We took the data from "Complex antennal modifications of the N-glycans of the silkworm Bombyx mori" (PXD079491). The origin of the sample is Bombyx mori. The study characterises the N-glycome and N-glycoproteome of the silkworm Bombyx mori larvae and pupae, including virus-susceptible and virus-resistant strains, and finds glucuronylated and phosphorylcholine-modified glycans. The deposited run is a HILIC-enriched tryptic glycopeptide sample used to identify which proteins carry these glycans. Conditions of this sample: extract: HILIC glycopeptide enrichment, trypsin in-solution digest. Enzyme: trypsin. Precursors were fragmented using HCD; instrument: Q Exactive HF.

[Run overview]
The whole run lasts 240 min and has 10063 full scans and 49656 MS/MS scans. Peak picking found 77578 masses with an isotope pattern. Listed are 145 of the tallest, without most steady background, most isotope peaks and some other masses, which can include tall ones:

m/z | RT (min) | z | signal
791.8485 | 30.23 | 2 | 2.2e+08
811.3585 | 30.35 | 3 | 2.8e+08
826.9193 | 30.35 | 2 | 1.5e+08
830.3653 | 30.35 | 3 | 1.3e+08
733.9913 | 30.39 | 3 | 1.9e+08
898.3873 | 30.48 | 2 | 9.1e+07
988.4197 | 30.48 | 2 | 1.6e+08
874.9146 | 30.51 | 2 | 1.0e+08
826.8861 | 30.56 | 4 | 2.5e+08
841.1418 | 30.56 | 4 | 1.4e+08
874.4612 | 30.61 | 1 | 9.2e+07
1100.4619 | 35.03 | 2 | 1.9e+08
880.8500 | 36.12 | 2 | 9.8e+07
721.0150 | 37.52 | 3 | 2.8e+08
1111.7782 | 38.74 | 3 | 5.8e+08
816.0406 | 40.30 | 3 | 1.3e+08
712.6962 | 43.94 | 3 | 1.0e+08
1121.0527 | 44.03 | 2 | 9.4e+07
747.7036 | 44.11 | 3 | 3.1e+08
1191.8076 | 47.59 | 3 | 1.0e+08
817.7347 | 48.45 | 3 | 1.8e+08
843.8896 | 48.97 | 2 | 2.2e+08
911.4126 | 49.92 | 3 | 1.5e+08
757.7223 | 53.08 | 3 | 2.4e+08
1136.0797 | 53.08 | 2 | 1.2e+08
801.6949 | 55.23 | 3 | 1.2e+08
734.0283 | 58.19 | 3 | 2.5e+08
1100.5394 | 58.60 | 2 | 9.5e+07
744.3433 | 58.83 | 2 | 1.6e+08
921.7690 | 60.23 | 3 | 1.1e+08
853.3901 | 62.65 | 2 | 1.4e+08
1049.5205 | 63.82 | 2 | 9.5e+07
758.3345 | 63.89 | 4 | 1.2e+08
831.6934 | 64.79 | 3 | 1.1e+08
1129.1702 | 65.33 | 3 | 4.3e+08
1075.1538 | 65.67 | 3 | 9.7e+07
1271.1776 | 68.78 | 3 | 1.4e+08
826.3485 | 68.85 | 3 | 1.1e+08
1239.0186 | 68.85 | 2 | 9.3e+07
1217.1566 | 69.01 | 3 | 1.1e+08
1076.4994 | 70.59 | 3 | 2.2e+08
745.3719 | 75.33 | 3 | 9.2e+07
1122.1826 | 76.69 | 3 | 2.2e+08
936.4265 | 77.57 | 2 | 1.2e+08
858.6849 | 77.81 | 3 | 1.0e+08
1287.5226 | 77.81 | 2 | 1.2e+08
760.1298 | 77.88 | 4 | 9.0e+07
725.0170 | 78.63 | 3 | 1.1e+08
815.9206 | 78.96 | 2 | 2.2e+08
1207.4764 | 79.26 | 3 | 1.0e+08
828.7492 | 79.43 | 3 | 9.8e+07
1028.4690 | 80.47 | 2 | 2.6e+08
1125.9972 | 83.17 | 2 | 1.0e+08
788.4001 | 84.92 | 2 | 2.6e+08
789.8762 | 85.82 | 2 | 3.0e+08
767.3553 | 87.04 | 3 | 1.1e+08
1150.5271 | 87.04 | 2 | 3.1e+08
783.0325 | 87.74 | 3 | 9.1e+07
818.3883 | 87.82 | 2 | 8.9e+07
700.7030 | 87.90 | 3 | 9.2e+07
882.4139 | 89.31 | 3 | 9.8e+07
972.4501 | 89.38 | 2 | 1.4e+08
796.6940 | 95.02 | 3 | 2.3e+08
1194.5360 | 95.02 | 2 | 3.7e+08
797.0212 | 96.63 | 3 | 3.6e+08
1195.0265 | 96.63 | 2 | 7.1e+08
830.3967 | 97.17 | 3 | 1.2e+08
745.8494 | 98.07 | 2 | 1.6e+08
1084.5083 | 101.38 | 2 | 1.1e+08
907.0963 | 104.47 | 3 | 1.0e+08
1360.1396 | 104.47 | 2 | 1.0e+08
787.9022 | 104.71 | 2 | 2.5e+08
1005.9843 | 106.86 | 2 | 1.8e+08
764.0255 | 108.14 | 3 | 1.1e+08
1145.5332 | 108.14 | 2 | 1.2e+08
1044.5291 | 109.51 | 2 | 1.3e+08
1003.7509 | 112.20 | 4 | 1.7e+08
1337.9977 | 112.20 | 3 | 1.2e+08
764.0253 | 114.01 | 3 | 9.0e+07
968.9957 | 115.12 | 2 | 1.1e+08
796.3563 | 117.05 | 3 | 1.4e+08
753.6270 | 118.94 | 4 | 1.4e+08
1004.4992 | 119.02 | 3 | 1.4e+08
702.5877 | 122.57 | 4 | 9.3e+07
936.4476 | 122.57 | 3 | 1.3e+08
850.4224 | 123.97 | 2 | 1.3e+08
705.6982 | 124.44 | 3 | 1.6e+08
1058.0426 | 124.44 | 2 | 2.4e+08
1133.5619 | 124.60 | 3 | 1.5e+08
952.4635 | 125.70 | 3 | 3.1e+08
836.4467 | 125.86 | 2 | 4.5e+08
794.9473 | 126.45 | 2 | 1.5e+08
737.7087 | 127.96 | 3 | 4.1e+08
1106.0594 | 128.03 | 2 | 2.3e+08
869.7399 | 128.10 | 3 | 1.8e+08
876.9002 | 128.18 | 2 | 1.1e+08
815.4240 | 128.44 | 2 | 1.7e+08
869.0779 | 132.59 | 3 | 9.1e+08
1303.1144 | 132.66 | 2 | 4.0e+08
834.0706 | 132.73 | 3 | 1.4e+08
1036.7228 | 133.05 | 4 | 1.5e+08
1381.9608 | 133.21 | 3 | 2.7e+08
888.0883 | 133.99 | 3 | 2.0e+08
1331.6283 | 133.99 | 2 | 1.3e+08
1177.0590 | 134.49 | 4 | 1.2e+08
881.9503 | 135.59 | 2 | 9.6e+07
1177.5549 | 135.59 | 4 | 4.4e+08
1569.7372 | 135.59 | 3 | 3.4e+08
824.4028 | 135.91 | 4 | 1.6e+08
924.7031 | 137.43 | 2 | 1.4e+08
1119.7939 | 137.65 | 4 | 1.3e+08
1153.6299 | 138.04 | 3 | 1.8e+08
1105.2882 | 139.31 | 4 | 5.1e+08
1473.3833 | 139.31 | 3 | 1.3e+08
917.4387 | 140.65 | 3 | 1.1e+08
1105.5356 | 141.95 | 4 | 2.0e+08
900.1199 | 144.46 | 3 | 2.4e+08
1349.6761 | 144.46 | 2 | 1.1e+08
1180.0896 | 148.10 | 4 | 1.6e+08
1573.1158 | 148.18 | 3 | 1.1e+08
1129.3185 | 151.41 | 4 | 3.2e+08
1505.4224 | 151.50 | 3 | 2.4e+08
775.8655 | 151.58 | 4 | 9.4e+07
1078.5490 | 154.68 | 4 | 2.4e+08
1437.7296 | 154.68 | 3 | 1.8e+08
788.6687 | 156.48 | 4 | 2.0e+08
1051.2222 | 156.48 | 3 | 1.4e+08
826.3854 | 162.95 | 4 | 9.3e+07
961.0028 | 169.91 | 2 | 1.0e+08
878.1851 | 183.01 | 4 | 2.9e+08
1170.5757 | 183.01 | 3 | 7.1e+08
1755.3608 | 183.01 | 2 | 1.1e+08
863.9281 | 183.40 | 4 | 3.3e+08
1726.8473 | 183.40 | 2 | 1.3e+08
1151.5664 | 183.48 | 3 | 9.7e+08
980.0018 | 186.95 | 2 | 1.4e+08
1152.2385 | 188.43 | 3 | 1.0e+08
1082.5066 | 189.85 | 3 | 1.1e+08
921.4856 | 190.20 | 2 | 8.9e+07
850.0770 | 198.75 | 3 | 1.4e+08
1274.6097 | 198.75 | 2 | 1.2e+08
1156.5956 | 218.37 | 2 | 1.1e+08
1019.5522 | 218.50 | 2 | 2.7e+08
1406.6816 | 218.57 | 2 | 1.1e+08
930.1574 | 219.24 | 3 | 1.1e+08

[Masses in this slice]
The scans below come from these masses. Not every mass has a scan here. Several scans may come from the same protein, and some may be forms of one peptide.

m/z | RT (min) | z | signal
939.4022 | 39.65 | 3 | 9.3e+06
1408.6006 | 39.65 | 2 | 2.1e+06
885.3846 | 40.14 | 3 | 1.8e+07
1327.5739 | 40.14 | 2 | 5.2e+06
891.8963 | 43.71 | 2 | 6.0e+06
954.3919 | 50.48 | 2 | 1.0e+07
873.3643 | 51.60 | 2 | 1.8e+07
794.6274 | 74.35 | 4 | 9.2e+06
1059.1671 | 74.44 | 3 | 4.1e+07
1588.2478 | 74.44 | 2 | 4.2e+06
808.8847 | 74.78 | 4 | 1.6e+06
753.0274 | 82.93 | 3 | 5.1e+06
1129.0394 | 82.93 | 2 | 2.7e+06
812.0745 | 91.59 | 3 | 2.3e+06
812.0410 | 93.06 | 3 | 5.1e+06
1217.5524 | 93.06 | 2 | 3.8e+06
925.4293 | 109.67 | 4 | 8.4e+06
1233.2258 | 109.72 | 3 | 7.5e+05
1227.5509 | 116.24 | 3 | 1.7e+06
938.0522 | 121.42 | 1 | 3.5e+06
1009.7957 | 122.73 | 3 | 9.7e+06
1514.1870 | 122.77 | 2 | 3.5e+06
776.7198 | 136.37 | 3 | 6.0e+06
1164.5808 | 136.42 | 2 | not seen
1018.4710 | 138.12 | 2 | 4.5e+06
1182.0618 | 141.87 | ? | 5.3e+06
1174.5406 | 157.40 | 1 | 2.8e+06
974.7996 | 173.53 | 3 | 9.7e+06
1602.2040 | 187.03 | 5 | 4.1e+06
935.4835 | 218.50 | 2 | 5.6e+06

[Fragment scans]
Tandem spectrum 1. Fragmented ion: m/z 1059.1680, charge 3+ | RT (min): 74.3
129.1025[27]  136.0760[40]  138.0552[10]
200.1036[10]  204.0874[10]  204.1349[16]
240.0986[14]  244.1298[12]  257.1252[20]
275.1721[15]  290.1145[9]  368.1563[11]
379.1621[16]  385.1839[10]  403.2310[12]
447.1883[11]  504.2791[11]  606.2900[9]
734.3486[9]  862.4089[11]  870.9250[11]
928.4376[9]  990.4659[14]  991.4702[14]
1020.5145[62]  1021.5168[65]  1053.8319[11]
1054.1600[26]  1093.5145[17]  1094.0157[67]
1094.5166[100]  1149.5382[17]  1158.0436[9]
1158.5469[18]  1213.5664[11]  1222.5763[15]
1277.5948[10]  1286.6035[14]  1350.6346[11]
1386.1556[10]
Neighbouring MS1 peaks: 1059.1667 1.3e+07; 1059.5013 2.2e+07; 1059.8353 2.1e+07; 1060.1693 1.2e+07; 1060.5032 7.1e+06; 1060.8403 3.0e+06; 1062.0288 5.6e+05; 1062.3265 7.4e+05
Likeliest peptide: VGSYAQQQQPAYDAQDNYKPGAQYTGAAGK
Posterior probability: 90%
From: UBA domain-containing protein (A0A8R2RA61)
Ions assigned:
129.1025	a2
136.0760	imm. Y
200.1036	int GAA
204.1349	y2
244.1298	b3
257.1252	int GAQ
275.1721	y3
379.1621	int GSYA
385.1839	int QQQ
403.2310	y5
447.1883	int PAYD
504.2791	y6
606.2900	b6
734.3486	b7
862.4089	b8
990.4659	b9
991.4702	b9 iso1
1020.5145	y11
1021.5168	y11 iso1
1093.5145	y21++
1158.5469	b11

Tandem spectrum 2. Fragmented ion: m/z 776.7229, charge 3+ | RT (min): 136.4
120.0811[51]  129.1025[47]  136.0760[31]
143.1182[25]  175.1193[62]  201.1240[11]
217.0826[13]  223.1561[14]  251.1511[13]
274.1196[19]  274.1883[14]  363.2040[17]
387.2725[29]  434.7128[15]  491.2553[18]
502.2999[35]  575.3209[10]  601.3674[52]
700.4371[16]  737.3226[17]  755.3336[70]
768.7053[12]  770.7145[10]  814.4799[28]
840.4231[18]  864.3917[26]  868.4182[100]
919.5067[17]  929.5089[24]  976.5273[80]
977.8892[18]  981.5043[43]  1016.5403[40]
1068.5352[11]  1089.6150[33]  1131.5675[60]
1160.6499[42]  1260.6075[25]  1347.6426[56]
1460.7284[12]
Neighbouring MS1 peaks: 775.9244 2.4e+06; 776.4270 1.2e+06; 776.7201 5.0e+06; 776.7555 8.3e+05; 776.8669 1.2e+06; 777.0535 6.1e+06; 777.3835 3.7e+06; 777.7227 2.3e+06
Likeliest peptide: HIEGSSSGILSEDSDNVVDLVR
Posterior probability: 99%
From: Integrin beta (100313947, A0A076JVB8)
Ions assigned:
175.1193	y1
201.1240	int LS
217.0826	int SE
223.1561	a2
251.1511	b2
274.1883	y2
387.2725	y3
434.7128	b9++
491.2553	b10++
502.2999	y4
601.3674	y5
700.4371	y6
737.3226	b8-H2O
755.3336	b8
770.7145	prec-H2O+++
814.4799	y7
840.4231	a9
864.3917	b17++
868.4182	b9
929.5089	y8
981.5043	b10
1016.5403	y9
1068.5352	b11
1131.5675	y10
1260.6075	y11
1347.6426	y12
1460.7284	y13

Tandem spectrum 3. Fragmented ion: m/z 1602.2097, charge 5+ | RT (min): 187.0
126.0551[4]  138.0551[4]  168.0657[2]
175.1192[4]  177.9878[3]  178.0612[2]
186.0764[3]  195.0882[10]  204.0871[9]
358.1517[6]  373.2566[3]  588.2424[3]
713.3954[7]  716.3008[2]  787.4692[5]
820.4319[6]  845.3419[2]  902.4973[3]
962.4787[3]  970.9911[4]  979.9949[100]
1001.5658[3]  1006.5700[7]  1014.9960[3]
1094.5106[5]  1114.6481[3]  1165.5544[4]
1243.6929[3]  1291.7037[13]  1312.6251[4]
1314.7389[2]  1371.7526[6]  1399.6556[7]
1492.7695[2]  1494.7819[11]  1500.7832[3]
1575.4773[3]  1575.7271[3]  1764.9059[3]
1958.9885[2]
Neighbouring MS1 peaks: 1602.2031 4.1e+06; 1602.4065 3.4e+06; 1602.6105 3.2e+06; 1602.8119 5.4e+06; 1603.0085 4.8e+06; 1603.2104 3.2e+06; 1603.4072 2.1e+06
Likeliest peptide: unassigned

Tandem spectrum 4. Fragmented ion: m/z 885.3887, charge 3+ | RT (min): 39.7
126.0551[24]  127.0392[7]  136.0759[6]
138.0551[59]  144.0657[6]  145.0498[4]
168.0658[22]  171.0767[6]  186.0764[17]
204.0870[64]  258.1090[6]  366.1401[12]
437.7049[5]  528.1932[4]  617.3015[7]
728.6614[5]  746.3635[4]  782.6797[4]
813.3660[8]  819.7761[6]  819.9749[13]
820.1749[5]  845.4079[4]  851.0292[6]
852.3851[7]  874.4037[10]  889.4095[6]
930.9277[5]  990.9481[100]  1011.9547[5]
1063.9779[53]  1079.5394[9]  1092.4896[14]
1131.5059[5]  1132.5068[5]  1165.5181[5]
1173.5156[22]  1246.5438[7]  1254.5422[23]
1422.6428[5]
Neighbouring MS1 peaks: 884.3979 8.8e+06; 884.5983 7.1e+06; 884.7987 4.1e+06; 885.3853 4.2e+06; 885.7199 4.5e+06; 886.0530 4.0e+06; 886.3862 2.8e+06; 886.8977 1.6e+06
Likeliest peptide: no reliable match

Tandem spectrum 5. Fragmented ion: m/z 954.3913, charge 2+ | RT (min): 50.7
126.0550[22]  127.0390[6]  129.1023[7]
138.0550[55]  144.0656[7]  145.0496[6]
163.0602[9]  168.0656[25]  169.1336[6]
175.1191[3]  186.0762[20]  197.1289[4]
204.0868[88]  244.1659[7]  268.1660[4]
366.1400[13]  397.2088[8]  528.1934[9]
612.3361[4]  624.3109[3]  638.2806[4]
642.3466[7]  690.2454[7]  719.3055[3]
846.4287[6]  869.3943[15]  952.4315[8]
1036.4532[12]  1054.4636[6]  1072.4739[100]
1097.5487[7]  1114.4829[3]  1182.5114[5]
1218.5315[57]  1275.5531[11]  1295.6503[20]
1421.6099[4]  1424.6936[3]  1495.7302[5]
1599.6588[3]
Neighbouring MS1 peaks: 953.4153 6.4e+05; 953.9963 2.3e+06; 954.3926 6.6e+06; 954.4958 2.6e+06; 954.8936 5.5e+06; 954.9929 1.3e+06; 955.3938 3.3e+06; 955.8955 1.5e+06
Likeliest peptide: N[+1038.3751]MTSNFR
Posterior probability: 90%
From: Integrin beta (100313947, A0A076JVB8)
Ions assigned:
138.0550	HexNAc fragment oxonium
144.0656	HexNAc fragment oxonium
168.0656	HexNAc-2H2O oxonium
175.1191	y1
186.0762	HexNAc-H2O oxonium
204.0868	HexNAc oxonium
366.1400	HexHexNAc oxonium
528.1934	Hex2HexNAc oxonium
624.3109	y5
638.2806	Y2++
719.3055	Y3++
869.3943	Y0
1072.4739	Y1
1218.5315	Y1+Fuc
1275.5531	Y2
1421.6099	Y2+Fuc
1599.6588	Y4

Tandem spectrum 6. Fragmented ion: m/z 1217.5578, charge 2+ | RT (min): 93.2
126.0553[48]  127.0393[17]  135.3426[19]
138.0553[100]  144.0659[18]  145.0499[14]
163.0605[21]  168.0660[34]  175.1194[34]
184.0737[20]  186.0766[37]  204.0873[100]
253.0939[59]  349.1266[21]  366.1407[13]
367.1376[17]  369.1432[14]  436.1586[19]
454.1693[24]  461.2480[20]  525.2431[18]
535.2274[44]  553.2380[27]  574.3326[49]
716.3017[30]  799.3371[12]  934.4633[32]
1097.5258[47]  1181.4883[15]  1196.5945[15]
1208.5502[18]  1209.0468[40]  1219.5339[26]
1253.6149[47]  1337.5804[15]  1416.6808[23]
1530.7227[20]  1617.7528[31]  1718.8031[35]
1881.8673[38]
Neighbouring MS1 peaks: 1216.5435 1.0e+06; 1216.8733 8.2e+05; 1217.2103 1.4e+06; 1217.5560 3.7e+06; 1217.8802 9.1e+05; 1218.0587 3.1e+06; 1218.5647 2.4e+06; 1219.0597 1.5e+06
Likeliest peptide: HDNSVYTSNYGVYGSTDISAQR
Posterior probability: 99%
From: UBA domain-containing protein (A0A8R2RA61)
Ions assigned:
175.1194	y1
253.0939	b2
349.1266	b3-H2O
367.1376	b3
436.1586	b4-H2O
454.1693	b4
461.2480	y4
525.2431	a5
535.2274	b5-H2O
553.2380	b5
574.3326	y5
716.3017	b6
799.3371	b7-H2O
934.4633	y9
1097.5258	y10
1181.4883	b10
1196.5945	y11
1208.5502	prec-H2O++
1209.0468	prec-NH3++
1253.6149	y12
1337.5804	b12
1416.6808	y13
1530.7227	y14
1617.7528	y15
1718.8031	y16
1881.8673	y17

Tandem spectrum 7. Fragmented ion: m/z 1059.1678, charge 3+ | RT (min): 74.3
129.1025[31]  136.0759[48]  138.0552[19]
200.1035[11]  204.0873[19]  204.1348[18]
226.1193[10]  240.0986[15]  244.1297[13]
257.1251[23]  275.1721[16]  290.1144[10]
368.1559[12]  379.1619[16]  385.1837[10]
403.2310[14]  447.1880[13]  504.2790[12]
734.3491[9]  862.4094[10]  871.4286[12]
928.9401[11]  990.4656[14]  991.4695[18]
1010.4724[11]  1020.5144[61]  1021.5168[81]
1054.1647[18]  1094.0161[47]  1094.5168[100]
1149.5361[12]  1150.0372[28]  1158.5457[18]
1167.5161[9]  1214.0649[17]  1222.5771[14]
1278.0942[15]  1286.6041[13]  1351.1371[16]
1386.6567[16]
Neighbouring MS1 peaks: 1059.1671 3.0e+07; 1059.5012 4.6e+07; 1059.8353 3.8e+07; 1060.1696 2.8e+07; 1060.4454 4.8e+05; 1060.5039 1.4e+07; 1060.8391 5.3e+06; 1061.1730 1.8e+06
The same precursor as scan 1 and at about the same time. Recurring here: that scan's b7, b8, b9, y2, y3, y5, y6 and y11.
Likeliest peptide: VGSYAQQQQPAYDAQDNYKPGAQYTGAAGK
Posterior probability: 90%
From: UBA domain-containing protein (A0A8R2RA61)
Ions assigned:
129.1025	a2
136.0759	imm. Y
200.1035	int GAA
204.1348	y2
226.1193	b3-H2O
244.1297	b3
257.1251	int GAQ
275.1721	y3
379.1619	int GSYA
385.1837	int QQQ
403.2310	y5
447.1880	int PAYD
504.2790	y6
734.3491	b7
862.4094	b8
990.4656	b9
1020.5144	y11

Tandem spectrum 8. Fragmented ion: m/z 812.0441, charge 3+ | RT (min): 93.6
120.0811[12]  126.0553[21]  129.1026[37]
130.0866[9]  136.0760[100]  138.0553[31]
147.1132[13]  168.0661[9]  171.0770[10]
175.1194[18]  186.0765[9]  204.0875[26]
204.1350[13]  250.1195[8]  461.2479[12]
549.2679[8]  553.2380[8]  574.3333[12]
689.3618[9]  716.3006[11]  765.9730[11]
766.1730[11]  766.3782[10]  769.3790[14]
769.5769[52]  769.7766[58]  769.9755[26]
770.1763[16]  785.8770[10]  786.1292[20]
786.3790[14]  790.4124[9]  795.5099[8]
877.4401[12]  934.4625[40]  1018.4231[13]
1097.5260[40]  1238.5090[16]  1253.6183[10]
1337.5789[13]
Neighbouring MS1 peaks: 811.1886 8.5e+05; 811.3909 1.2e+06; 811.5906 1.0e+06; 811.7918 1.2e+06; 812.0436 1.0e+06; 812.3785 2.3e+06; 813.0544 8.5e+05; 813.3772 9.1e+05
Same neutral mass as scan 6, in a different charge state and at about the same time. Shared peaks include that scan's b6, b12, y1, y4, y5, y9, y10 and y12.
Likeliest peptide: HDNSVYTSNYGVYGSTDISAQR
Posterior probability: 99%
From: UBA domain-containing protein (A0A8R2RA61)
Ions assigned:
136.0760	imm. Y
175.1194	y1
461.2479	y4
549.2679	y10++
553.2380	b5
574.3333	y5
689.3618	y6
716.3006	b6
790.4124	y7
877.4401	y8
934.4625	y9
1018.4231	b9
1097.5260	y10
1238.5090	b11
1253.6183	y12
1337.5789	b12

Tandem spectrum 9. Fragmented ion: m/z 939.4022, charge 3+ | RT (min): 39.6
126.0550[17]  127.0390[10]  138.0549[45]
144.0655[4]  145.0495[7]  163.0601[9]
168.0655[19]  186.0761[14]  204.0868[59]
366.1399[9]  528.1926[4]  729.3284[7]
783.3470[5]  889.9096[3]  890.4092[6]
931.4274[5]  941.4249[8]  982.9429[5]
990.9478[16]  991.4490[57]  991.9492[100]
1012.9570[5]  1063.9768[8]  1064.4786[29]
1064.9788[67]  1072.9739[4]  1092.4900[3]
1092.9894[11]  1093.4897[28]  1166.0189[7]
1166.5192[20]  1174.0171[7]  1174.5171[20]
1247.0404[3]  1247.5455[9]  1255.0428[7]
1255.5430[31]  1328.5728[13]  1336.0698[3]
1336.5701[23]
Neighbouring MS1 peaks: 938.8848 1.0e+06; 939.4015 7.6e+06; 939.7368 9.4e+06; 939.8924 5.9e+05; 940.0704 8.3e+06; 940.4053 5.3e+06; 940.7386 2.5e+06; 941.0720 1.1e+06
Likeliest peptide: unknown

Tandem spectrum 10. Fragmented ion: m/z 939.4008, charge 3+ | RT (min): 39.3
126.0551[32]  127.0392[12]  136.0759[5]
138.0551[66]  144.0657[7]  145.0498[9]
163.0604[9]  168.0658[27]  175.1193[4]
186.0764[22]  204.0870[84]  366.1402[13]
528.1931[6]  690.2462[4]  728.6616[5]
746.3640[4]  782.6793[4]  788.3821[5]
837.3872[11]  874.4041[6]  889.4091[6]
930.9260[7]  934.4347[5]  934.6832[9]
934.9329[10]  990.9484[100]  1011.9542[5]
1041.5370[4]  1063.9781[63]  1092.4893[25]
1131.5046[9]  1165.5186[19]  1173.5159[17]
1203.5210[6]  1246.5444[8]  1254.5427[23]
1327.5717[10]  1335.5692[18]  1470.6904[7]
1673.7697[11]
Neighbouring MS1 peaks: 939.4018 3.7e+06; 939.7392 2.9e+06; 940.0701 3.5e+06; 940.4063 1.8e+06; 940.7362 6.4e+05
Likeliest peptide: GC[+57.0215]RPTN[+1038.3751]ATSSPLC[+57.0215]SNR
Posterior probability: 90%
From: Integrin beta (100313947, A0A076JVB8)
Ions assigned:
138.0551	HexNAc fragment oxonium
144.0657	HexNAc fragment oxonium
168.0658	HexNAc-2H2O oxonium
175.1193	y1
186.0764	HexNAc-H2O oxonium
204.0870	HexNAc oxonium
366.1402	HexHexNAc oxonium
528.1931	Hex2HexNAc oxonium
728.6616	Y2+++
746.3640	y6
782.6793	Y3+++
889.4091	Y0++
990.9484	Y1++
1063.9781	Y1+Fuc++
1092.4893	y10
1165.5186	Y2+Fuc++
1173.5159	Y3++
1254.5427	Y4++
1335.5692	Y5++

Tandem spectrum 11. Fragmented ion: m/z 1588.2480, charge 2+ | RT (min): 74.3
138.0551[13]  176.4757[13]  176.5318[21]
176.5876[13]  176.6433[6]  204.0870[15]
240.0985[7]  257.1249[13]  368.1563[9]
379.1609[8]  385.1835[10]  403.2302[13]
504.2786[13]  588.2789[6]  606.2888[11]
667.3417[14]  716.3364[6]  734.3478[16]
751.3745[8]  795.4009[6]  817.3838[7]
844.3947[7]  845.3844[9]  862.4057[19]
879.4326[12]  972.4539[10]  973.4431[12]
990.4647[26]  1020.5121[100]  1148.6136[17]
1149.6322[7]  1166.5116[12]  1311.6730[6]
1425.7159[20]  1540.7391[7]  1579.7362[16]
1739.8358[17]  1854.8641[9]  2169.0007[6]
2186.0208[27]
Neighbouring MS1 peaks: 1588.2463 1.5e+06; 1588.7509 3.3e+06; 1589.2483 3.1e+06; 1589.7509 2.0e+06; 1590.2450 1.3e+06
Same neutral mass as scan 7, in a different charge state and at about the same time. The peaks in common include that scan's b7, b8, b9, y5, y6 and y11.
Likeliest peptide: VGSYAQQQQPAYDAQDNYKPGAQYTGAAGK
Posterior probability: 99%
From: UBA domain-containing protein (A0A8R2RA61)
Ions assigned:
257.1249	int QQ
379.1609	int GSYA
385.1835	int QQQ
403.2302	y5
504.2786	y6
588.2789	b6-H2O
606.2888	b6
667.3417	y7
716.3364	b7-H2O
734.3478	b7
795.4009	y8
844.3947	b8-H2O
845.3844	b8-NH3
862.4057	b8
972.4539	b9-H2O
973.4431	b9-NH3
990.4647	b9
1020.5121	y11
1148.6136	y12
1311.6730	y13
1425.7159	y14
1540.7391	y15
1579.7362	prec-NH3++
1739.8358	y17
1854.8641	y18
2169.0007	y21-NH3
2186.0208	y21

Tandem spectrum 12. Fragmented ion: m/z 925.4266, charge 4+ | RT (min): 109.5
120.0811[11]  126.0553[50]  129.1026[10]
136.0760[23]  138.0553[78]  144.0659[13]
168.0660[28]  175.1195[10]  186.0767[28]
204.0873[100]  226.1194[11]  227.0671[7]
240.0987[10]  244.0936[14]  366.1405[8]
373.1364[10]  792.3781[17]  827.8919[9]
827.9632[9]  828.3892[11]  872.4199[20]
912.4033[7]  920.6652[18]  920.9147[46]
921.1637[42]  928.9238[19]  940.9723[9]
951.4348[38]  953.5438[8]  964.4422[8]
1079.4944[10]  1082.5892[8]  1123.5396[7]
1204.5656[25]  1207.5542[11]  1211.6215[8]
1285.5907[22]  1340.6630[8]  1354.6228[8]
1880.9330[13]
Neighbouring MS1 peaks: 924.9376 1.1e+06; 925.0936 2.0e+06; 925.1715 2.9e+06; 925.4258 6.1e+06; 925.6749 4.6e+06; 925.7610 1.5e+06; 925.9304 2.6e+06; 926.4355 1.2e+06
Likeliest peptide: QDEQQQDYTQQHQLAPQNYFQQPTHDYYR via the M+1 peak
Posterior probability: 75%
From: DM13 domain-containing protein (A0A8R2M7C7), if the peptide is right
Ions assigned:
120.0811	imm. F
136.0760	imm. Y
175.1195	y1
227.0671	b2-NH3
244.0936	b2
373.1364	b3
912.4033	b15-H2O++
920.6652	prec-H2O++++
920.9147	prec-NH3++++
921.1637	prec-NH3++++ iso1
928.9238	y14++
951.4348	y7
964.4422	y15++
1079.4944	y8
1207.5542	y9
1354.6228	y10

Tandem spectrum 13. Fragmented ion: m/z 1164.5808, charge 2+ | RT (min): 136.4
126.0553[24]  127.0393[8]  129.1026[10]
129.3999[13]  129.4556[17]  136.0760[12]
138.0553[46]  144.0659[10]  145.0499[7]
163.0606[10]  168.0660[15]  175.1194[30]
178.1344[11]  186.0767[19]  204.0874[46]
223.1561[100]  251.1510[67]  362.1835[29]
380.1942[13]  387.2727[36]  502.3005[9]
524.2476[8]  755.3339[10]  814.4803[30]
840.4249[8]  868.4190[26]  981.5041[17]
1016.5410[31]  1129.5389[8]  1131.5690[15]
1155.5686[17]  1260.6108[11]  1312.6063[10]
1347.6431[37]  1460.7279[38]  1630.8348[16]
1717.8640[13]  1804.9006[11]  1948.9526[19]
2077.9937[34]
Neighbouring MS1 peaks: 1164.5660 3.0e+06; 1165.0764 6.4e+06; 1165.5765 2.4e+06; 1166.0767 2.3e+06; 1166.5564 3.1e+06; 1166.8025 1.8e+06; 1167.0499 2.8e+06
The same neutral mass as scan 2, at another charge and at about the same time. Recurring here: scan 2's y3, y4, y7, y9, y10, y11, y12 and y13.
Likeliest peptide: HIEGSSSGILSEDSDNVVDLVR
Posterior probability: 99%
From: Integrin beta (100313947, A0A076JVB8)
Ions assigned:
175.1194	y1
223.1561	a2
251.1510	b2
362.1835	b3-H2O
380.1942	b3
387.2727	y3
502.3005	y4
524.2476	b5
755.3339	b8
814.4803	y7
840.4249	a9
868.4190	b9
981.5041	b10
1016.5410	y9
1131.5690	y10
1155.5686	prec-H2O++
1260.6108	y11
1312.6063	b13
1347.6431	y12
1460.7279	y13
1630.8348	y15
1717.8640	y16
1804.9006	y17
1948.9526	y19
2077.9937	y20

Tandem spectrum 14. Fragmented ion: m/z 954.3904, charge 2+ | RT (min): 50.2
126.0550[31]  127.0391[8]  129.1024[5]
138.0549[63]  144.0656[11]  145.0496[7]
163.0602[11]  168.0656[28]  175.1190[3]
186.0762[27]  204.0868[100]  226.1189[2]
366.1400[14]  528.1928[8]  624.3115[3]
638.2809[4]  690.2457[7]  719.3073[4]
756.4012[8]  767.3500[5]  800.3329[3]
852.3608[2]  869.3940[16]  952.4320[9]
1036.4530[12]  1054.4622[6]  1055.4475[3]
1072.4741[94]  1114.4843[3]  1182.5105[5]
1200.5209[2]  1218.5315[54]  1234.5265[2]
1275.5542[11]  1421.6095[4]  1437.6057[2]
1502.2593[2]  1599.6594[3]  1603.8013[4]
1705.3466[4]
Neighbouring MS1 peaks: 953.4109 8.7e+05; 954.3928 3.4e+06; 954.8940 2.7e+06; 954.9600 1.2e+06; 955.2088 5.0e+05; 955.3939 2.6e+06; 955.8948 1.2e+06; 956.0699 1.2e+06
Likeliest peptide: N[+1038.3751]MTSNFR
Posterior probability: 90%
From: Integrin beta (100313947, A0A076JVB8)
Ions assigned:
138.0549	HexNAc fragment oxonium
144.0656	HexNAc fragment oxonium
168.0656	HexNAc-2H2O oxonium
175.1190	y1
186.0762	HexNAc-H2O oxonium
204.0868	HexNAc oxonium
366.1400	HexHexNAc oxonium
528.1928	Hex2HexNAc oxonium
624.3115	y5
638.2809	Y2++
719.3073	Y3++
800.3329	Y4++
869.3940	Y0
1072.4741	Y1
1218.5315	Y1+Fuc
1275.5542	Y2
1421.6095	Y2+Fuc
1437.6057	Y3
1599.6594	Y4

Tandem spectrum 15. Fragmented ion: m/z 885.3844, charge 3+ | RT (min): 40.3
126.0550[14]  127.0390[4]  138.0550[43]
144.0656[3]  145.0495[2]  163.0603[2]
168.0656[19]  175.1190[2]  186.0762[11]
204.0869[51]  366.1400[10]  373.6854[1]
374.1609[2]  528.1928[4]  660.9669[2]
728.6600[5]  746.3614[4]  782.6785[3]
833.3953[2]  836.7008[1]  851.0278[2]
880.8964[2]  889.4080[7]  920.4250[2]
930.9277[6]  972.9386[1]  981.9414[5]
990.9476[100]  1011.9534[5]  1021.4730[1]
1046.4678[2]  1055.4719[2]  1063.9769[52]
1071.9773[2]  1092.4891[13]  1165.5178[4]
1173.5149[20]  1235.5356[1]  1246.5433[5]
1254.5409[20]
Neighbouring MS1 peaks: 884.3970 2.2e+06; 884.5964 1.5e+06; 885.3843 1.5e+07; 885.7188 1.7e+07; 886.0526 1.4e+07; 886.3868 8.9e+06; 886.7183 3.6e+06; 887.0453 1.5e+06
Likeliest peptide: GC[+57.0215]RPTN[+876.3223]ATSSPLC[+57.0215]SNR
Posterior probability: 90%
From: Integrin beta (100313947, A0A076JVB8)
Ions assigned:
138.0550	HexNAc fragment oxonium
144.0656	HexNAc fragment oxonium
168.0656	HexNAc-2H2O oxonium
175.1190	y1
186.0762	HexNAc-H2O oxonium
204.0869	HexNAc oxonium
366.1400	HexHexNAc oxonium
373.6854	y6++
374.1609	b3
528.1928	Hex2HexNAc oxonium
660.9669	Y1+++
728.6600	Y2+++
746.3614	y6
782.6785	Y3+++
833.3953	y7
836.7008	Y4+++
889.4080	Y0++
920.4250	y8
990.9476	Y1++
1021.4730	y9
1063.9769	Y1+Fuc++
1165.5178	Y2+Fuc++
1173.5149	Y3++
1254.5409	Y4++

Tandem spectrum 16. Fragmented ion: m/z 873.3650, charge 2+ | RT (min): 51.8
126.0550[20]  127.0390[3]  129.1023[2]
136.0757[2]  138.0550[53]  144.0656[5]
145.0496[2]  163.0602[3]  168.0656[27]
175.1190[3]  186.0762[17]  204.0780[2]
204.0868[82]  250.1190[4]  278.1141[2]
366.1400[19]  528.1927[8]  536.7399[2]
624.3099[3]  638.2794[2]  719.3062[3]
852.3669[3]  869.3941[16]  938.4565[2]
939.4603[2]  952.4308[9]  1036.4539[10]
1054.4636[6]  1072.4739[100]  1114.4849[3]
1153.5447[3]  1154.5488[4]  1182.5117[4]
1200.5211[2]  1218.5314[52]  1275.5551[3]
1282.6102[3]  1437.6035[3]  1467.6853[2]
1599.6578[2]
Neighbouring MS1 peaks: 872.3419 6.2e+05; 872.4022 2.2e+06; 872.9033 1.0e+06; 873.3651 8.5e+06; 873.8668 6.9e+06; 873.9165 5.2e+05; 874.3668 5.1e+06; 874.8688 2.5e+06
Likeliest peptide: N[+876.3223]MTSNFR
Posterior probability: 90%
From: Integrin beta (100313947, A0A076JVB8)
Ions assigned:
138.0550	HexNAc fragment oxonium
144.0656	HexNAc fragment oxonium
168.0656	HexNAc-2H2O oxonium
175.1190	y1
186.0762	HexNAc-H2O oxonium
204.0868	HexNAc oxonium
366.1400	HexHexNAc oxonium
528.1927	Hex2HexNAc oxonium
536.7399	Y1++
624.3099	y5
638.2794	Y2++
719.3062	Y3++
869.3941	Y0
1072.4739	Y1
1218.5314	Y1+Fuc
1275.5551	Y2
1437.6035	Y3
1599.6578	Y4

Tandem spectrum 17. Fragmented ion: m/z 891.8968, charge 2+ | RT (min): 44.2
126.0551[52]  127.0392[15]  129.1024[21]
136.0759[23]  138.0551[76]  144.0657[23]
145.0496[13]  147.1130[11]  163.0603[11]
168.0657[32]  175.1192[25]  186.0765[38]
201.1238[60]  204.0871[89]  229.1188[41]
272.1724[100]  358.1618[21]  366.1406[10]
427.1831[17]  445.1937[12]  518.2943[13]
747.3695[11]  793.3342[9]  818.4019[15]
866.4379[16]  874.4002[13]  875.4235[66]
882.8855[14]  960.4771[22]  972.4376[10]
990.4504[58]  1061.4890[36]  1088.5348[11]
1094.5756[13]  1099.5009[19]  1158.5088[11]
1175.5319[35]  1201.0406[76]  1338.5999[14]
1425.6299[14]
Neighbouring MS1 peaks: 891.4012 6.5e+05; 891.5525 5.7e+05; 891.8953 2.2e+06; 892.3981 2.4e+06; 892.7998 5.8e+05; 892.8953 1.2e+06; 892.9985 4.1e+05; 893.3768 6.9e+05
Likeliest peptide: SC[+57.0215]EC[+57.0215]SAQGGVSVEQER
Posterior probability: 90%
From: Integrin beta (100313947, A0A076JVB8)
Ions assigned:
175.1192	y1
747.3695	y6
960.4771	y9
1088.5348	y10
Further peaks fit a co-eluting peptide: DLESYNANGGGGEGGEKK, charge 2, m/z 891.39; its peaks: y1 147.1130, b2 229.1188, b3 358.1618, b4 445.1937, y5 518.2943, b7 793.3342, y9 818.4019, y10 875.4235

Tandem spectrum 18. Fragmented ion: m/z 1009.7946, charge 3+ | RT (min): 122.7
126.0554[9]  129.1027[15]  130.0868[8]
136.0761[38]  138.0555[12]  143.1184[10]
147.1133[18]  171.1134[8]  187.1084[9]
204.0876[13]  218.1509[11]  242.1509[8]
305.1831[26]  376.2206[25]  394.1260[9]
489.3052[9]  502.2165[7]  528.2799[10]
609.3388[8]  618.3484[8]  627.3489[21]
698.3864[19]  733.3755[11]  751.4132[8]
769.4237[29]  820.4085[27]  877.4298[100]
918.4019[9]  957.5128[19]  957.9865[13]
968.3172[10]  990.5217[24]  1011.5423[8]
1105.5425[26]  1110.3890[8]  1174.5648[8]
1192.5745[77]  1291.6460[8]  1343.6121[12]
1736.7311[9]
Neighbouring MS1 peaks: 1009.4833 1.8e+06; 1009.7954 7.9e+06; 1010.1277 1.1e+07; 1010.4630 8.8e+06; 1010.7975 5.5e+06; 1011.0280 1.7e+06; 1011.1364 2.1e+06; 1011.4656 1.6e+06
Likeliest peptide: GLATGQVAASENDEYDDVSDLGSDEIASAK
Posterior probability: 99%
From: Cytochrome b5 heme-binding domain-containing protein (A0A8R2R2Y2)
Ions assigned:
129.1027	y1-H2O
130.0868	y1-NH3
136.0761	imm. Y
143.1184	a2
147.1133	y1
171.1134	b2
187.1084	int VS
218.1509	y2
242.1509	b3
305.1831	y3
376.2206	y4
394.1260	int YDD
489.3052	y5
528.2799	b6
609.3388	b7-H2O
618.3484	y6
627.3489	b7
698.3864	b8
733.3755	y7
751.4132	b9-H2O
769.4237	b9
820.4085	y8
877.4298	y9
990.5217	y10
1105.5425	y11
1174.5648	y12-H2O
1192.5745	y12
1291.6460	y13
1343.6121	b14
1736.7311	b17

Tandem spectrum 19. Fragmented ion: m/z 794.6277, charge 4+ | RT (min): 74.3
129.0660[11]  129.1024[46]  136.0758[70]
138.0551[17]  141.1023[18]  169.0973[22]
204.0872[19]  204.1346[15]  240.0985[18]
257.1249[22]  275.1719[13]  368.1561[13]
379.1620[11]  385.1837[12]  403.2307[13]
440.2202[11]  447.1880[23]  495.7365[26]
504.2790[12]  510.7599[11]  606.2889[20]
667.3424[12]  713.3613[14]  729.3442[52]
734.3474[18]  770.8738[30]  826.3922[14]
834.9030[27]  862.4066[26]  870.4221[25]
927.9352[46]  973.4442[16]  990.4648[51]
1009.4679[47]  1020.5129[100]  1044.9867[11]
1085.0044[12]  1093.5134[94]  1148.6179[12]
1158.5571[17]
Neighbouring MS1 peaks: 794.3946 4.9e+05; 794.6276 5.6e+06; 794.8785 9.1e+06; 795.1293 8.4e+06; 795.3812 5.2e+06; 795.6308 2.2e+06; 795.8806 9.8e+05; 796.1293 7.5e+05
Same neutral mass as scan 7, at another charge and at about the same time. Shared peaks include scan 7's b7, b8, b9, y2, y3, y5, y6 and y11.
Likeliest peptide: VGSYAQQQQPAYDAQDNYKPGAQYTGAAGK
Posterior probability: 99%
From: UBA domain-containing protein (A0A8R2RA61)
Ions assigned:
129.0660	int GA
129.1024	a2
136.0758	imm. Y
141.1023	int PA-CO
169.0973	int PA
204.1346	y2
257.1249	int QQ
275.1719	y3
379.1620	int GSYA
385.1837	int QQQ
403.2307	y5
447.1880	int PAYD
504.2790	y6
510.7599	y11++
606.2889	b6
667.3424	y7
713.3613	y14++
729.3442	y21+++
734.3474	b7
770.8738	y15++
826.3922	y16-NH3++
834.9030	y16++
862.4066	b8
870.4221	y17++
927.9352	y18++
973.4442	b9-NH3
990.4648	b9
1009.4679	y19++
1020.5129	y11
1044.9867	y20++
1085.0044	y21-NH3++
1093.5134	y21++
1148.6179	y12
1158.5571	b11

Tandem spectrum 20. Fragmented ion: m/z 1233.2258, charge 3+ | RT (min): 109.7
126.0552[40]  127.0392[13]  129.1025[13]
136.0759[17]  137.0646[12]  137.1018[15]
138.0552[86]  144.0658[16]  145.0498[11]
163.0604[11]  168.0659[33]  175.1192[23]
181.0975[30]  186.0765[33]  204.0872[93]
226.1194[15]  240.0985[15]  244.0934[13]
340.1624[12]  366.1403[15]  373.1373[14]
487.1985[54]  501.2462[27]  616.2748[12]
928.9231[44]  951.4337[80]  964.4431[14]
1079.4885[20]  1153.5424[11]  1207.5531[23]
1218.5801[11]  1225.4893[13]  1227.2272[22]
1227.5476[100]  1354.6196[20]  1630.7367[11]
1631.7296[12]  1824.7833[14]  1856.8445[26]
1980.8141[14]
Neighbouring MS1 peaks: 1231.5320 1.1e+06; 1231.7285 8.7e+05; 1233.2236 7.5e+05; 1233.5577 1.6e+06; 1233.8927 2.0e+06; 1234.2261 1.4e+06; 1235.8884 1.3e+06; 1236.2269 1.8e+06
Likeliest peptide: QDEQQQDYTQQHQLAPQNYFQQPTHDYYR
Posterior probability: 90%
From: DM13 domain-containing protein (A0A8R2M7C7)
Ions assigned:
136.0759	imm. Y
175.1192	y1
226.1194	int PQ
244.0934	b2
340.1624	int PQN
373.1373	b3
501.2462	y3
616.2748	y4
928.9231	y14++
951.4337	y7
964.4431	y15++
1079.4885	y8
1153.5424	y18++
1207.5531	y9
1227.5476	prec-NH3+++
1354.6196	y10
1631.7296	y12
1824.7833	b15-NH3
1856.8445	y14

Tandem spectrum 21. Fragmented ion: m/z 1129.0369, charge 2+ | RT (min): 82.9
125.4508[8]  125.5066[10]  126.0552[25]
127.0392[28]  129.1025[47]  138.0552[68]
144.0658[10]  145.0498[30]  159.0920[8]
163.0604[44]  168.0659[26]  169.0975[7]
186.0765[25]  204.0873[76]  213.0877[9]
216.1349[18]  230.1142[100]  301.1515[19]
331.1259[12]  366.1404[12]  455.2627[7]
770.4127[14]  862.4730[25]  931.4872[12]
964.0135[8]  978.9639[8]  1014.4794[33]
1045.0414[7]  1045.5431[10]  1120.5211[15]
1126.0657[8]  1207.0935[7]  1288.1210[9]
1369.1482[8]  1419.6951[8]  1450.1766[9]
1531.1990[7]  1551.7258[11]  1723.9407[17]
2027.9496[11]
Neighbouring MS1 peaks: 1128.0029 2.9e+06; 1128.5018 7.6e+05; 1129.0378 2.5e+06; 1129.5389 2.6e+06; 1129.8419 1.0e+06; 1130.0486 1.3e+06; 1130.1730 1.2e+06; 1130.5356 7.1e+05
Likeliest peptide: SSSSKPAASKPNYSQSYWAPN
Posterior probability: 60%
From: UBA domain-containing protein (A0A8R2RA61), if the peptide is right
Ions assigned:
159.0920	imm. W
213.0877	y2-NH3
230.1142	y2
301.1515	y3
331.1259	b4-H2O
455.2627	int PAASK
931.4872	b10
978.9639	b18++
1014.4794	b19++
1120.5211	prec-NH3++
2027.9496	b19

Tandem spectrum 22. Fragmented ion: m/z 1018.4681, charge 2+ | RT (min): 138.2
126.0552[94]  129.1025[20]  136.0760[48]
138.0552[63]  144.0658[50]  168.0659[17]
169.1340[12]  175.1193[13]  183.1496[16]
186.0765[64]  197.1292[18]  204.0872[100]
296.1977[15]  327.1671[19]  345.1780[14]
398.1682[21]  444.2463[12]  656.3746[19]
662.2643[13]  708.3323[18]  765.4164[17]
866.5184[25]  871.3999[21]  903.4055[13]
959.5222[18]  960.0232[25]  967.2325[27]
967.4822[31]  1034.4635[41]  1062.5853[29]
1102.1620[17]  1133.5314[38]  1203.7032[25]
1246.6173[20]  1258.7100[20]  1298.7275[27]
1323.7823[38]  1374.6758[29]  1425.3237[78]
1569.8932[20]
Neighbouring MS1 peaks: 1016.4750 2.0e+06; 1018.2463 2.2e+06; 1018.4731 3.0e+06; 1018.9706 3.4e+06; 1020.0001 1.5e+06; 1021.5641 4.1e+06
Likeliest peptide: DSSSDAVQIVYYSSC[+57.0215]LGGK
Posterior probability: 90%
From: Integrin beta (100313947, A0A076JVB8)
Ions assigned:
129.1025	y1-H2O
136.0760	imm. Y
662.2643	b7
708.3323	y7
871.3999	y8
903.4055	b9
1034.4635	y9
1133.5314	y10
1246.6173	y11
1374.6758	y12

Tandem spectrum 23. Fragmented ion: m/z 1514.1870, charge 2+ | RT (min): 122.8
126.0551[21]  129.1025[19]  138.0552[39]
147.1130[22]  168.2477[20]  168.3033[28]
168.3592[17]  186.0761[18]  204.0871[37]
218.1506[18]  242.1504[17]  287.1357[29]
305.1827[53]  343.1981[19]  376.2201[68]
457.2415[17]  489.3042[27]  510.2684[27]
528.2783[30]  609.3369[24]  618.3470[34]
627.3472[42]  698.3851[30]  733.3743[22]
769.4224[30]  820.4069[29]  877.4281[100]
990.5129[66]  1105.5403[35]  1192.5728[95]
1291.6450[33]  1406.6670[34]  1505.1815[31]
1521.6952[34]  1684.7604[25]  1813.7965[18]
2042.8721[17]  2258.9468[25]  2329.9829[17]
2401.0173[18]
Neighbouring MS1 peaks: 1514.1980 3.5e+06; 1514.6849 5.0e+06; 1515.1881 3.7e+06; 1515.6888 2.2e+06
Same neutral mass as scan 18, at another charge and at about the same time. Shared peaks include that scan's y6, y7, y8, y9, y10, y11, y12 and y13.
Likeliest peptide: GLATGQVAASENDEYDDVSDLGSDEIASAK
Posterior probability: 99%
From: Cytochrome b5 heme-binding domain-containing protein (A0A8R2R2Y2)
Ions assigned:
129.1025	y1-H2O
147.1130	y1
218.1506	y2
242.1504	b3
287.1357	int TGQ
305.1827	y3
343.1981	b4
376.2201	y4
489.3042	y5
510.2684	b6-H2O
528.2783	b6
609.3369	b7-H2O
618.3470	y6
627.3472	b7
698.3851	b8
733.3743	y7
769.4224	b9
820.4069	y8
877.4281	y9
990.5129	y10
1105.5403	y11
1192.5728	y12
1291.6450	y13
1406.6670	y14
1505.1815	prec-H2O++
1521.6952	y15
1684.7604	y16
1813.7965	y17
2042.8721	y19
2258.9468	y21
2329.9829	y22
2401.0173	y23

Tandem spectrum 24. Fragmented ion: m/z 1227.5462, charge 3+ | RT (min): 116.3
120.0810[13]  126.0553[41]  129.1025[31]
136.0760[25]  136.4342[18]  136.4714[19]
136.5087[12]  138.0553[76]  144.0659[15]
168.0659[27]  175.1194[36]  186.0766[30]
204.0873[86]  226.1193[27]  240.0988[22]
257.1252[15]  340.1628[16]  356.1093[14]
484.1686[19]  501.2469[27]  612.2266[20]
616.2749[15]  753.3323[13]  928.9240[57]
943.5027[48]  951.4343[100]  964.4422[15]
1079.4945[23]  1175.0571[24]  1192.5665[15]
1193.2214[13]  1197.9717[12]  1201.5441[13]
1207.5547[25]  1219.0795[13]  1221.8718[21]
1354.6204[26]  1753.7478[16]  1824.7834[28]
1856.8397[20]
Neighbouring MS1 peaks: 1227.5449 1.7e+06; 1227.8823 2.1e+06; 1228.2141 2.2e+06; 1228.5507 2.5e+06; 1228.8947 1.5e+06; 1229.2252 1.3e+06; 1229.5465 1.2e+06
Compared with scan 20, this peptide measures about 17.04 Da lighter. Recurring here: that scan's y4, y7, y8, y9, y10, y14, y14++ and y15++.
Likeliest peptide: [-17.0265]-QDEQQQDYTQQHQLAPQNYFQQPTHDYYR
Posterior probability: 90%
From: DM13 domain-containing protein (A0A8R2M7C7)
Ions assigned:
120.0810	imm. F
136.0760	imm. Y
175.1194	y1
226.1193	int PQ
257.1252	int QQ
340.1628	int PQN
356.1093	b3
484.1686	b4
501.2469	y3
612.2266	b5
616.2749	y4
753.3323	y5
928.9240	y14++
951.4343	y7
964.4422	y15++
1079.4945	y8
1207.5547	y9
1221.8718	prec-NH3+++
1354.6204	y10
1753.7478	b14
1824.7834	b15
1856.8397	y14

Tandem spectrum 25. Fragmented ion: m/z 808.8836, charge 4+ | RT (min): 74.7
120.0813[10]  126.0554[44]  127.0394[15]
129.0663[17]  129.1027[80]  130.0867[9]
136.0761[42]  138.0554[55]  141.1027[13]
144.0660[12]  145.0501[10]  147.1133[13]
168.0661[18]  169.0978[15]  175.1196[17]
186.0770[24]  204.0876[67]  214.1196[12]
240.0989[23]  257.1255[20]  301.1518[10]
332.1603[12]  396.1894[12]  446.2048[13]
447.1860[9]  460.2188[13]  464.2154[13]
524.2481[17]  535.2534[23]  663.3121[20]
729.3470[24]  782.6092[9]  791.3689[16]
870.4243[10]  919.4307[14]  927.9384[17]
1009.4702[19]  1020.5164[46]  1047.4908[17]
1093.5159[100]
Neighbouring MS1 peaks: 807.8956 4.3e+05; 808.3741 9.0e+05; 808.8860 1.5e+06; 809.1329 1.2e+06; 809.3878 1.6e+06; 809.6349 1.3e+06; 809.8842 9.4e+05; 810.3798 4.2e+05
Likeliest peptide: [+57.0215]-VGSYAQQQQPAYDAQDNYKPGAQYTGAAGK
Posterior probability: 40%
From: UBA domain-containing protein (A0A8R2RA61), if the peptide is right
Ions assigned:
129.0663	int GA
129.1027	a1
130.0867	y1-NH3
136.0761	imm. Y
141.1027	int PA-CO
147.1133	y1
169.0978	int PA
214.1196	b2
257.1255	int QQ
301.1518	b3
332.1603	int PAY
446.2048	b4-H2O
447.1860	int PAYD
460.2188	int QPAY
464.2154	b4
535.2534	b5
663.3121	b6
729.3470	y21+++
791.3689	b7
870.4243	y17++
919.4307	b8
927.9384	y18++
1009.4702	y19++
1020.5164	y11
1047.4908	b9
1093.5159	y21++

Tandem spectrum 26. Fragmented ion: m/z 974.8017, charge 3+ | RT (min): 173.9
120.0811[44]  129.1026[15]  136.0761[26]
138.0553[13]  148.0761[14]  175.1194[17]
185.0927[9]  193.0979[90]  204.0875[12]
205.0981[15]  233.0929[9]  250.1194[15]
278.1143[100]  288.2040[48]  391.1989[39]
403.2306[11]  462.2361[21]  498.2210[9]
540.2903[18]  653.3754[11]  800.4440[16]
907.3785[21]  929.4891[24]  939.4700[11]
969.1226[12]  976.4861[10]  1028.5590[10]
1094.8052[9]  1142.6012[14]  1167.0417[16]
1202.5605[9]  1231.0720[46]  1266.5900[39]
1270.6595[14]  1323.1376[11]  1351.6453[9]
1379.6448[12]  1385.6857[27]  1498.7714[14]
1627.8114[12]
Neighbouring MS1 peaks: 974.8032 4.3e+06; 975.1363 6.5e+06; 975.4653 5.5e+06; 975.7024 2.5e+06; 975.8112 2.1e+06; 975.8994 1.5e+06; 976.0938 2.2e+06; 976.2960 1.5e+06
Likeliest peptide: QNIERTKTQNDGITETNTSSQSNMPK
Posterior probability: 50%
From: Projectin-like protein (Bmprojectin, Q8T104), if the peptide is right
Ions assigned:
129.1026	y1-H2O
969.1226	prec-NH3+++
1379.6448	b25-H2O++
1385.6857	b12
1498.7714	b13

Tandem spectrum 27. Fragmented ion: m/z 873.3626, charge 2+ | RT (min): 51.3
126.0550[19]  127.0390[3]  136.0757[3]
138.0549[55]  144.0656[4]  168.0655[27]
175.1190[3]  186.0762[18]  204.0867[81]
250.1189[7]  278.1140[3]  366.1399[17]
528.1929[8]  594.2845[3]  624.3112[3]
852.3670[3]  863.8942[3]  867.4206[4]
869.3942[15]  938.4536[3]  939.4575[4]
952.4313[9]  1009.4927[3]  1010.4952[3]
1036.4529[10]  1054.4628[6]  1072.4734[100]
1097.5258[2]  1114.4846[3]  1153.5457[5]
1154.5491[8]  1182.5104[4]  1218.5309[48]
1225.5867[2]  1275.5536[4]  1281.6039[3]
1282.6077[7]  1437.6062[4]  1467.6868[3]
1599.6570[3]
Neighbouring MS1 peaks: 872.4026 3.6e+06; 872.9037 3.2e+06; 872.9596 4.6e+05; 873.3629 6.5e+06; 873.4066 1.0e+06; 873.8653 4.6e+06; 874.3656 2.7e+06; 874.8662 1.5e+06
Likeliest peptide: N[+876.3223]MTSNFR
Posterior probability: 90%
From: Integrin beta (100313947, A0A076JVB8)
Ions assigned:
138.0549	HexNAc fragment oxonium
144.0656	HexNAc fragment oxonium
168.0655	HexNAc-2H2O oxonium
175.1190	y1
186.0762	HexNAc-H2O oxonium
204.0867	HexNAc oxonium
366.1399	HexHexNAc oxonium
528.1929	Hex2HexNAc oxonium
624.3112	y5
869.3942	Y0
1072.4734	Y1
1218.5309	Y1+Fuc
1275.5536	Y2
1437.6062	Y3
1599.6570	Y4

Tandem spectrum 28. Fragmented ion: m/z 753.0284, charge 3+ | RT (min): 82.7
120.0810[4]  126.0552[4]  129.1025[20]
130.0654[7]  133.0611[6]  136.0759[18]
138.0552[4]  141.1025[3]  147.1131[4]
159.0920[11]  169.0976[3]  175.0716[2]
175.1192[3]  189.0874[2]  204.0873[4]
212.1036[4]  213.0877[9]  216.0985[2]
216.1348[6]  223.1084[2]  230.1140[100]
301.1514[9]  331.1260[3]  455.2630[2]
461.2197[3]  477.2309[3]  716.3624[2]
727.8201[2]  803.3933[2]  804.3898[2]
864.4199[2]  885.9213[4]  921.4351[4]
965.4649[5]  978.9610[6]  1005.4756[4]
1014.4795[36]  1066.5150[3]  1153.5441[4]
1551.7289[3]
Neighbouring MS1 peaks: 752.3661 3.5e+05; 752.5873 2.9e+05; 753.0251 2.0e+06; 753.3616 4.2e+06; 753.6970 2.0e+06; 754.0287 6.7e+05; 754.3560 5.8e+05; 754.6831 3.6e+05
Likeliest peptide: SSSSKPAASKPNYSQSYWAPN
Posterior probability: 90%
From: UBA domain-containing protein (A0A8R2RA61)
Ions assigned:
133.0611	y1
136.0759	imm. Y
141.1025	int PA-CO
159.0920	imm. W
169.0976	int PA
175.0716	b2
212.1036	y2-H2O
213.0877	y2-NH3
216.0985	int SQ
216.1348	int SK
230.1140	y2
301.1514	y3
331.1260	b4-H2O
455.2630	int PAASK
477.2309	b5
716.3624	b8
803.3933	b9
804.3898	b16++
885.9213	b17++
978.9610	b18++
1005.4756	b19-H2O++
1014.4795	b19++

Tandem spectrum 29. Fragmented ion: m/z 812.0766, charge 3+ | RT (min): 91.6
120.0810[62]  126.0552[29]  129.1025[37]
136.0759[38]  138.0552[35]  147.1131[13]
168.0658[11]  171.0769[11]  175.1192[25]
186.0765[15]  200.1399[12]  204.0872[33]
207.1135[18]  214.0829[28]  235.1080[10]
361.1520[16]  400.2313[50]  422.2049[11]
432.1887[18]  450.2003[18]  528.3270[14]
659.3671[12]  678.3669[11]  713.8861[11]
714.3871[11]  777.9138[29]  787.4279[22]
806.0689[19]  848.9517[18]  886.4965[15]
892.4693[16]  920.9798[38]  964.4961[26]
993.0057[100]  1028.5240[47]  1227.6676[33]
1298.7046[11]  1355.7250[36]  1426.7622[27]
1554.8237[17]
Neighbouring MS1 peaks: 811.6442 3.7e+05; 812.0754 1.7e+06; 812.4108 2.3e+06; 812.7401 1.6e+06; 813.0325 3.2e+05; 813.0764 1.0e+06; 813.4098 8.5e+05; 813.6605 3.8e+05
Likeliest peptide: GSSFAGSGSAAGAAGAGGNLVQMKPQR
Posterior probability: 99%
From: Integrin beta (100313947, A0A076JVB8)
Ions assigned:
120.0810	imm. F
175.1192	y1
207.1135	int SF-CO
214.0829	b3-H2O
235.1080	int SF
361.1520	b4-H2O
400.2313	y3
422.2049	a5
432.1887	b5-H2O
450.2003	b5
528.3270	y4
659.3671	y5
678.3669	y13++
713.8861	y14++
714.3871	y14++ iso1
777.9138	y16++
787.4279	y6
806.0689	prec-H2O+++
848.9517	y18++
886.4965	y7
892.4693	y19++
920.9798	y20++
964.4961	y21++
993.0057	y22++
1028.5240	y23++
1227.6676	y11
1298.7046	y12
1355.7250	y13
1426.7622	y14
1554.8237	y16

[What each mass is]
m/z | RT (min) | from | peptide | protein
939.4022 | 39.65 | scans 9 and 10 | GC[+57.0215]RPTN[+1038.3751]ATSSPLC[+57.0215]SNR | Integrin beta (A0A076JVB8)
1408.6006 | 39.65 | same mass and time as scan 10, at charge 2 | GC[+57.0215]RPTN[+1038.3751]ATSSPLC[+57.0215]SNR | Integrin beta (A0A076JVB8)
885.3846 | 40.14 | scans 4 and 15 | GC[+57.0215]RPTN[+876.3223]ATSSPLC[+57.0215]SNR | Integrin beta (A0A076JVB8)
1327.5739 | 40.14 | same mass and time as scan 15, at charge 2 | GC[+57.0215]RPTN[+876.3223]ATSSPLC[+57.0215]SNR | Integrin beta (A0A076JVB8)
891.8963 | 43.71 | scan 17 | SC[+57.0215]EC[+57.0215]SAQGGVSVEQER | Integrin beta (A0A076JVB8)
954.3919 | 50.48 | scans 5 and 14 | N[+1038.3751]MTSNFR | Integrin beta (A0A076JVB8)
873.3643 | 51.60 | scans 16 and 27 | N[+876.3223]MTSNFR | Integrin beta (A0A076JVB8)
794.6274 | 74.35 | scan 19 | VGSYAQQQQPAYDAQDNYKPGAQYTGAAGK | UBA domain-containing protein (A0A8R2RA61)
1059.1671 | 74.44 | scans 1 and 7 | VGSYAQQQQPAYDAQDNYKPGAQYTGAAGK | UBA domain-containing protein (A0A8R2RA61)
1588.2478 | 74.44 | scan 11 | VGSYAQQQQPAYDAQDNYKPGAQYTGAAGK | UBA domain-containing protein (A0A8R2RA61)
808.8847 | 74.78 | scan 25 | [+57.0215]-VGSYAQQQQPAYDAQDNYKPGAQYTGAAGK (only a guess) | UBA domain-containing protein (A0A8R2RA61), if the peptide is right
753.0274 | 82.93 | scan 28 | SSSSKPAASKPNYSQSYWAPN | UBA domain-containing protein (A0A8R2RA61)
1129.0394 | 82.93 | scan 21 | SSSSKPAASKPNYSQSYWAPN (uncertain) | UBA domain-containing protein (A0A8R2RA61), if the peptide is right
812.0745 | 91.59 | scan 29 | GSSFAGSGSAAGAAGAGGNLVQMKPQR | Integrin beta (A0A076JVB8)
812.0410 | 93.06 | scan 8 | HDNSVYTSNYGVYGSTDISAQR | UBA domain-containing protein (A0A8R2RA61)
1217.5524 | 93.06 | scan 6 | HDNSVYTSNYGVYGSTDISAQR | UBA domain-containing protein (A0A8R2RA61)
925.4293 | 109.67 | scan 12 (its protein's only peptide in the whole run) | QDEQQQDYTQQHQLAPQNYFQQPTHDYYR via the M+1 peak (uncertain) | DM13 domain-containing protein (A0A8R2M7C7), if the peptide is right (rests on one peptide)
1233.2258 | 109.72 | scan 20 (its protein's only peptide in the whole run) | QDEQQQDYTQQHQLAPQNYFQQPTHDYYR | DM13 domain-containing protein (A0A8R2M7C7) (rests on one peptide)
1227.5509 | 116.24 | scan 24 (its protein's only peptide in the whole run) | [-17.0265]-QDEQQQDYTQQHQLAPQNYFQQPTHDYYR | DM13 domain-containing protein (A0A8R2M7C7) (rests on one peptide)
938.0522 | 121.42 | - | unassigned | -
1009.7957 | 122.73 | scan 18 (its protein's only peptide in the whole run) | GLATGQVAASENDEYDDVSDLGSDEIASAK | Cytochrome b5 heme-binding domain-containing protein (A0A8R2R2Y2) (rests on one peptide)
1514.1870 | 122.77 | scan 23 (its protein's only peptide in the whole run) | GLATGQVAASENDEYDDVSDLGSDEIASAK | Cytochrome b5 heme-binding domain-containing protein (A0A8R2R2Y2) (rests on one peptide)
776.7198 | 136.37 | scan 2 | HIEGSSSGILSEDSDNVVDLVR | Integrin beta (A0A076JVB8)
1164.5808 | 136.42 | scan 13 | HIEGSSSGILSEDSDNVVDLVR | Integrin beta (A0A076JVB8)
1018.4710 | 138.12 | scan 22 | DSSSDAVQIVYYSSC[+57.0215]LGGK | Integrin beta (A0A076JVB8)
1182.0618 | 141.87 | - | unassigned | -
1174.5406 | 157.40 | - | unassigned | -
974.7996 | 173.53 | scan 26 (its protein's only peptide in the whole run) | QNIERTKTQNDGITETNTSSQSNMPK (only a guess) | Bmprojectin, if the peptide is right (rests on one peptide)
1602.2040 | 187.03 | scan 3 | unassigned | -
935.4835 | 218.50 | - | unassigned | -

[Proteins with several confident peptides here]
- Scans 1, 6, 7, 8, 11, 19 and 28: 3 peptides of UBA domain-containing protein (A0A8R2RA61). These scans cover residues 346-367, 774-803 and 882-902 of its 902 residues. Scans 21 and 25 may belong here too.
- Scans 2, 5, 10, 13, 14, 15, 16, 17, 22, 27 and 29: 6 peptides of Integrin beta (100313947, A0A076JVB8). These scans cover residues 121-147, 204-210, 378-399, 413-431 and 529-560 of its 833 residues.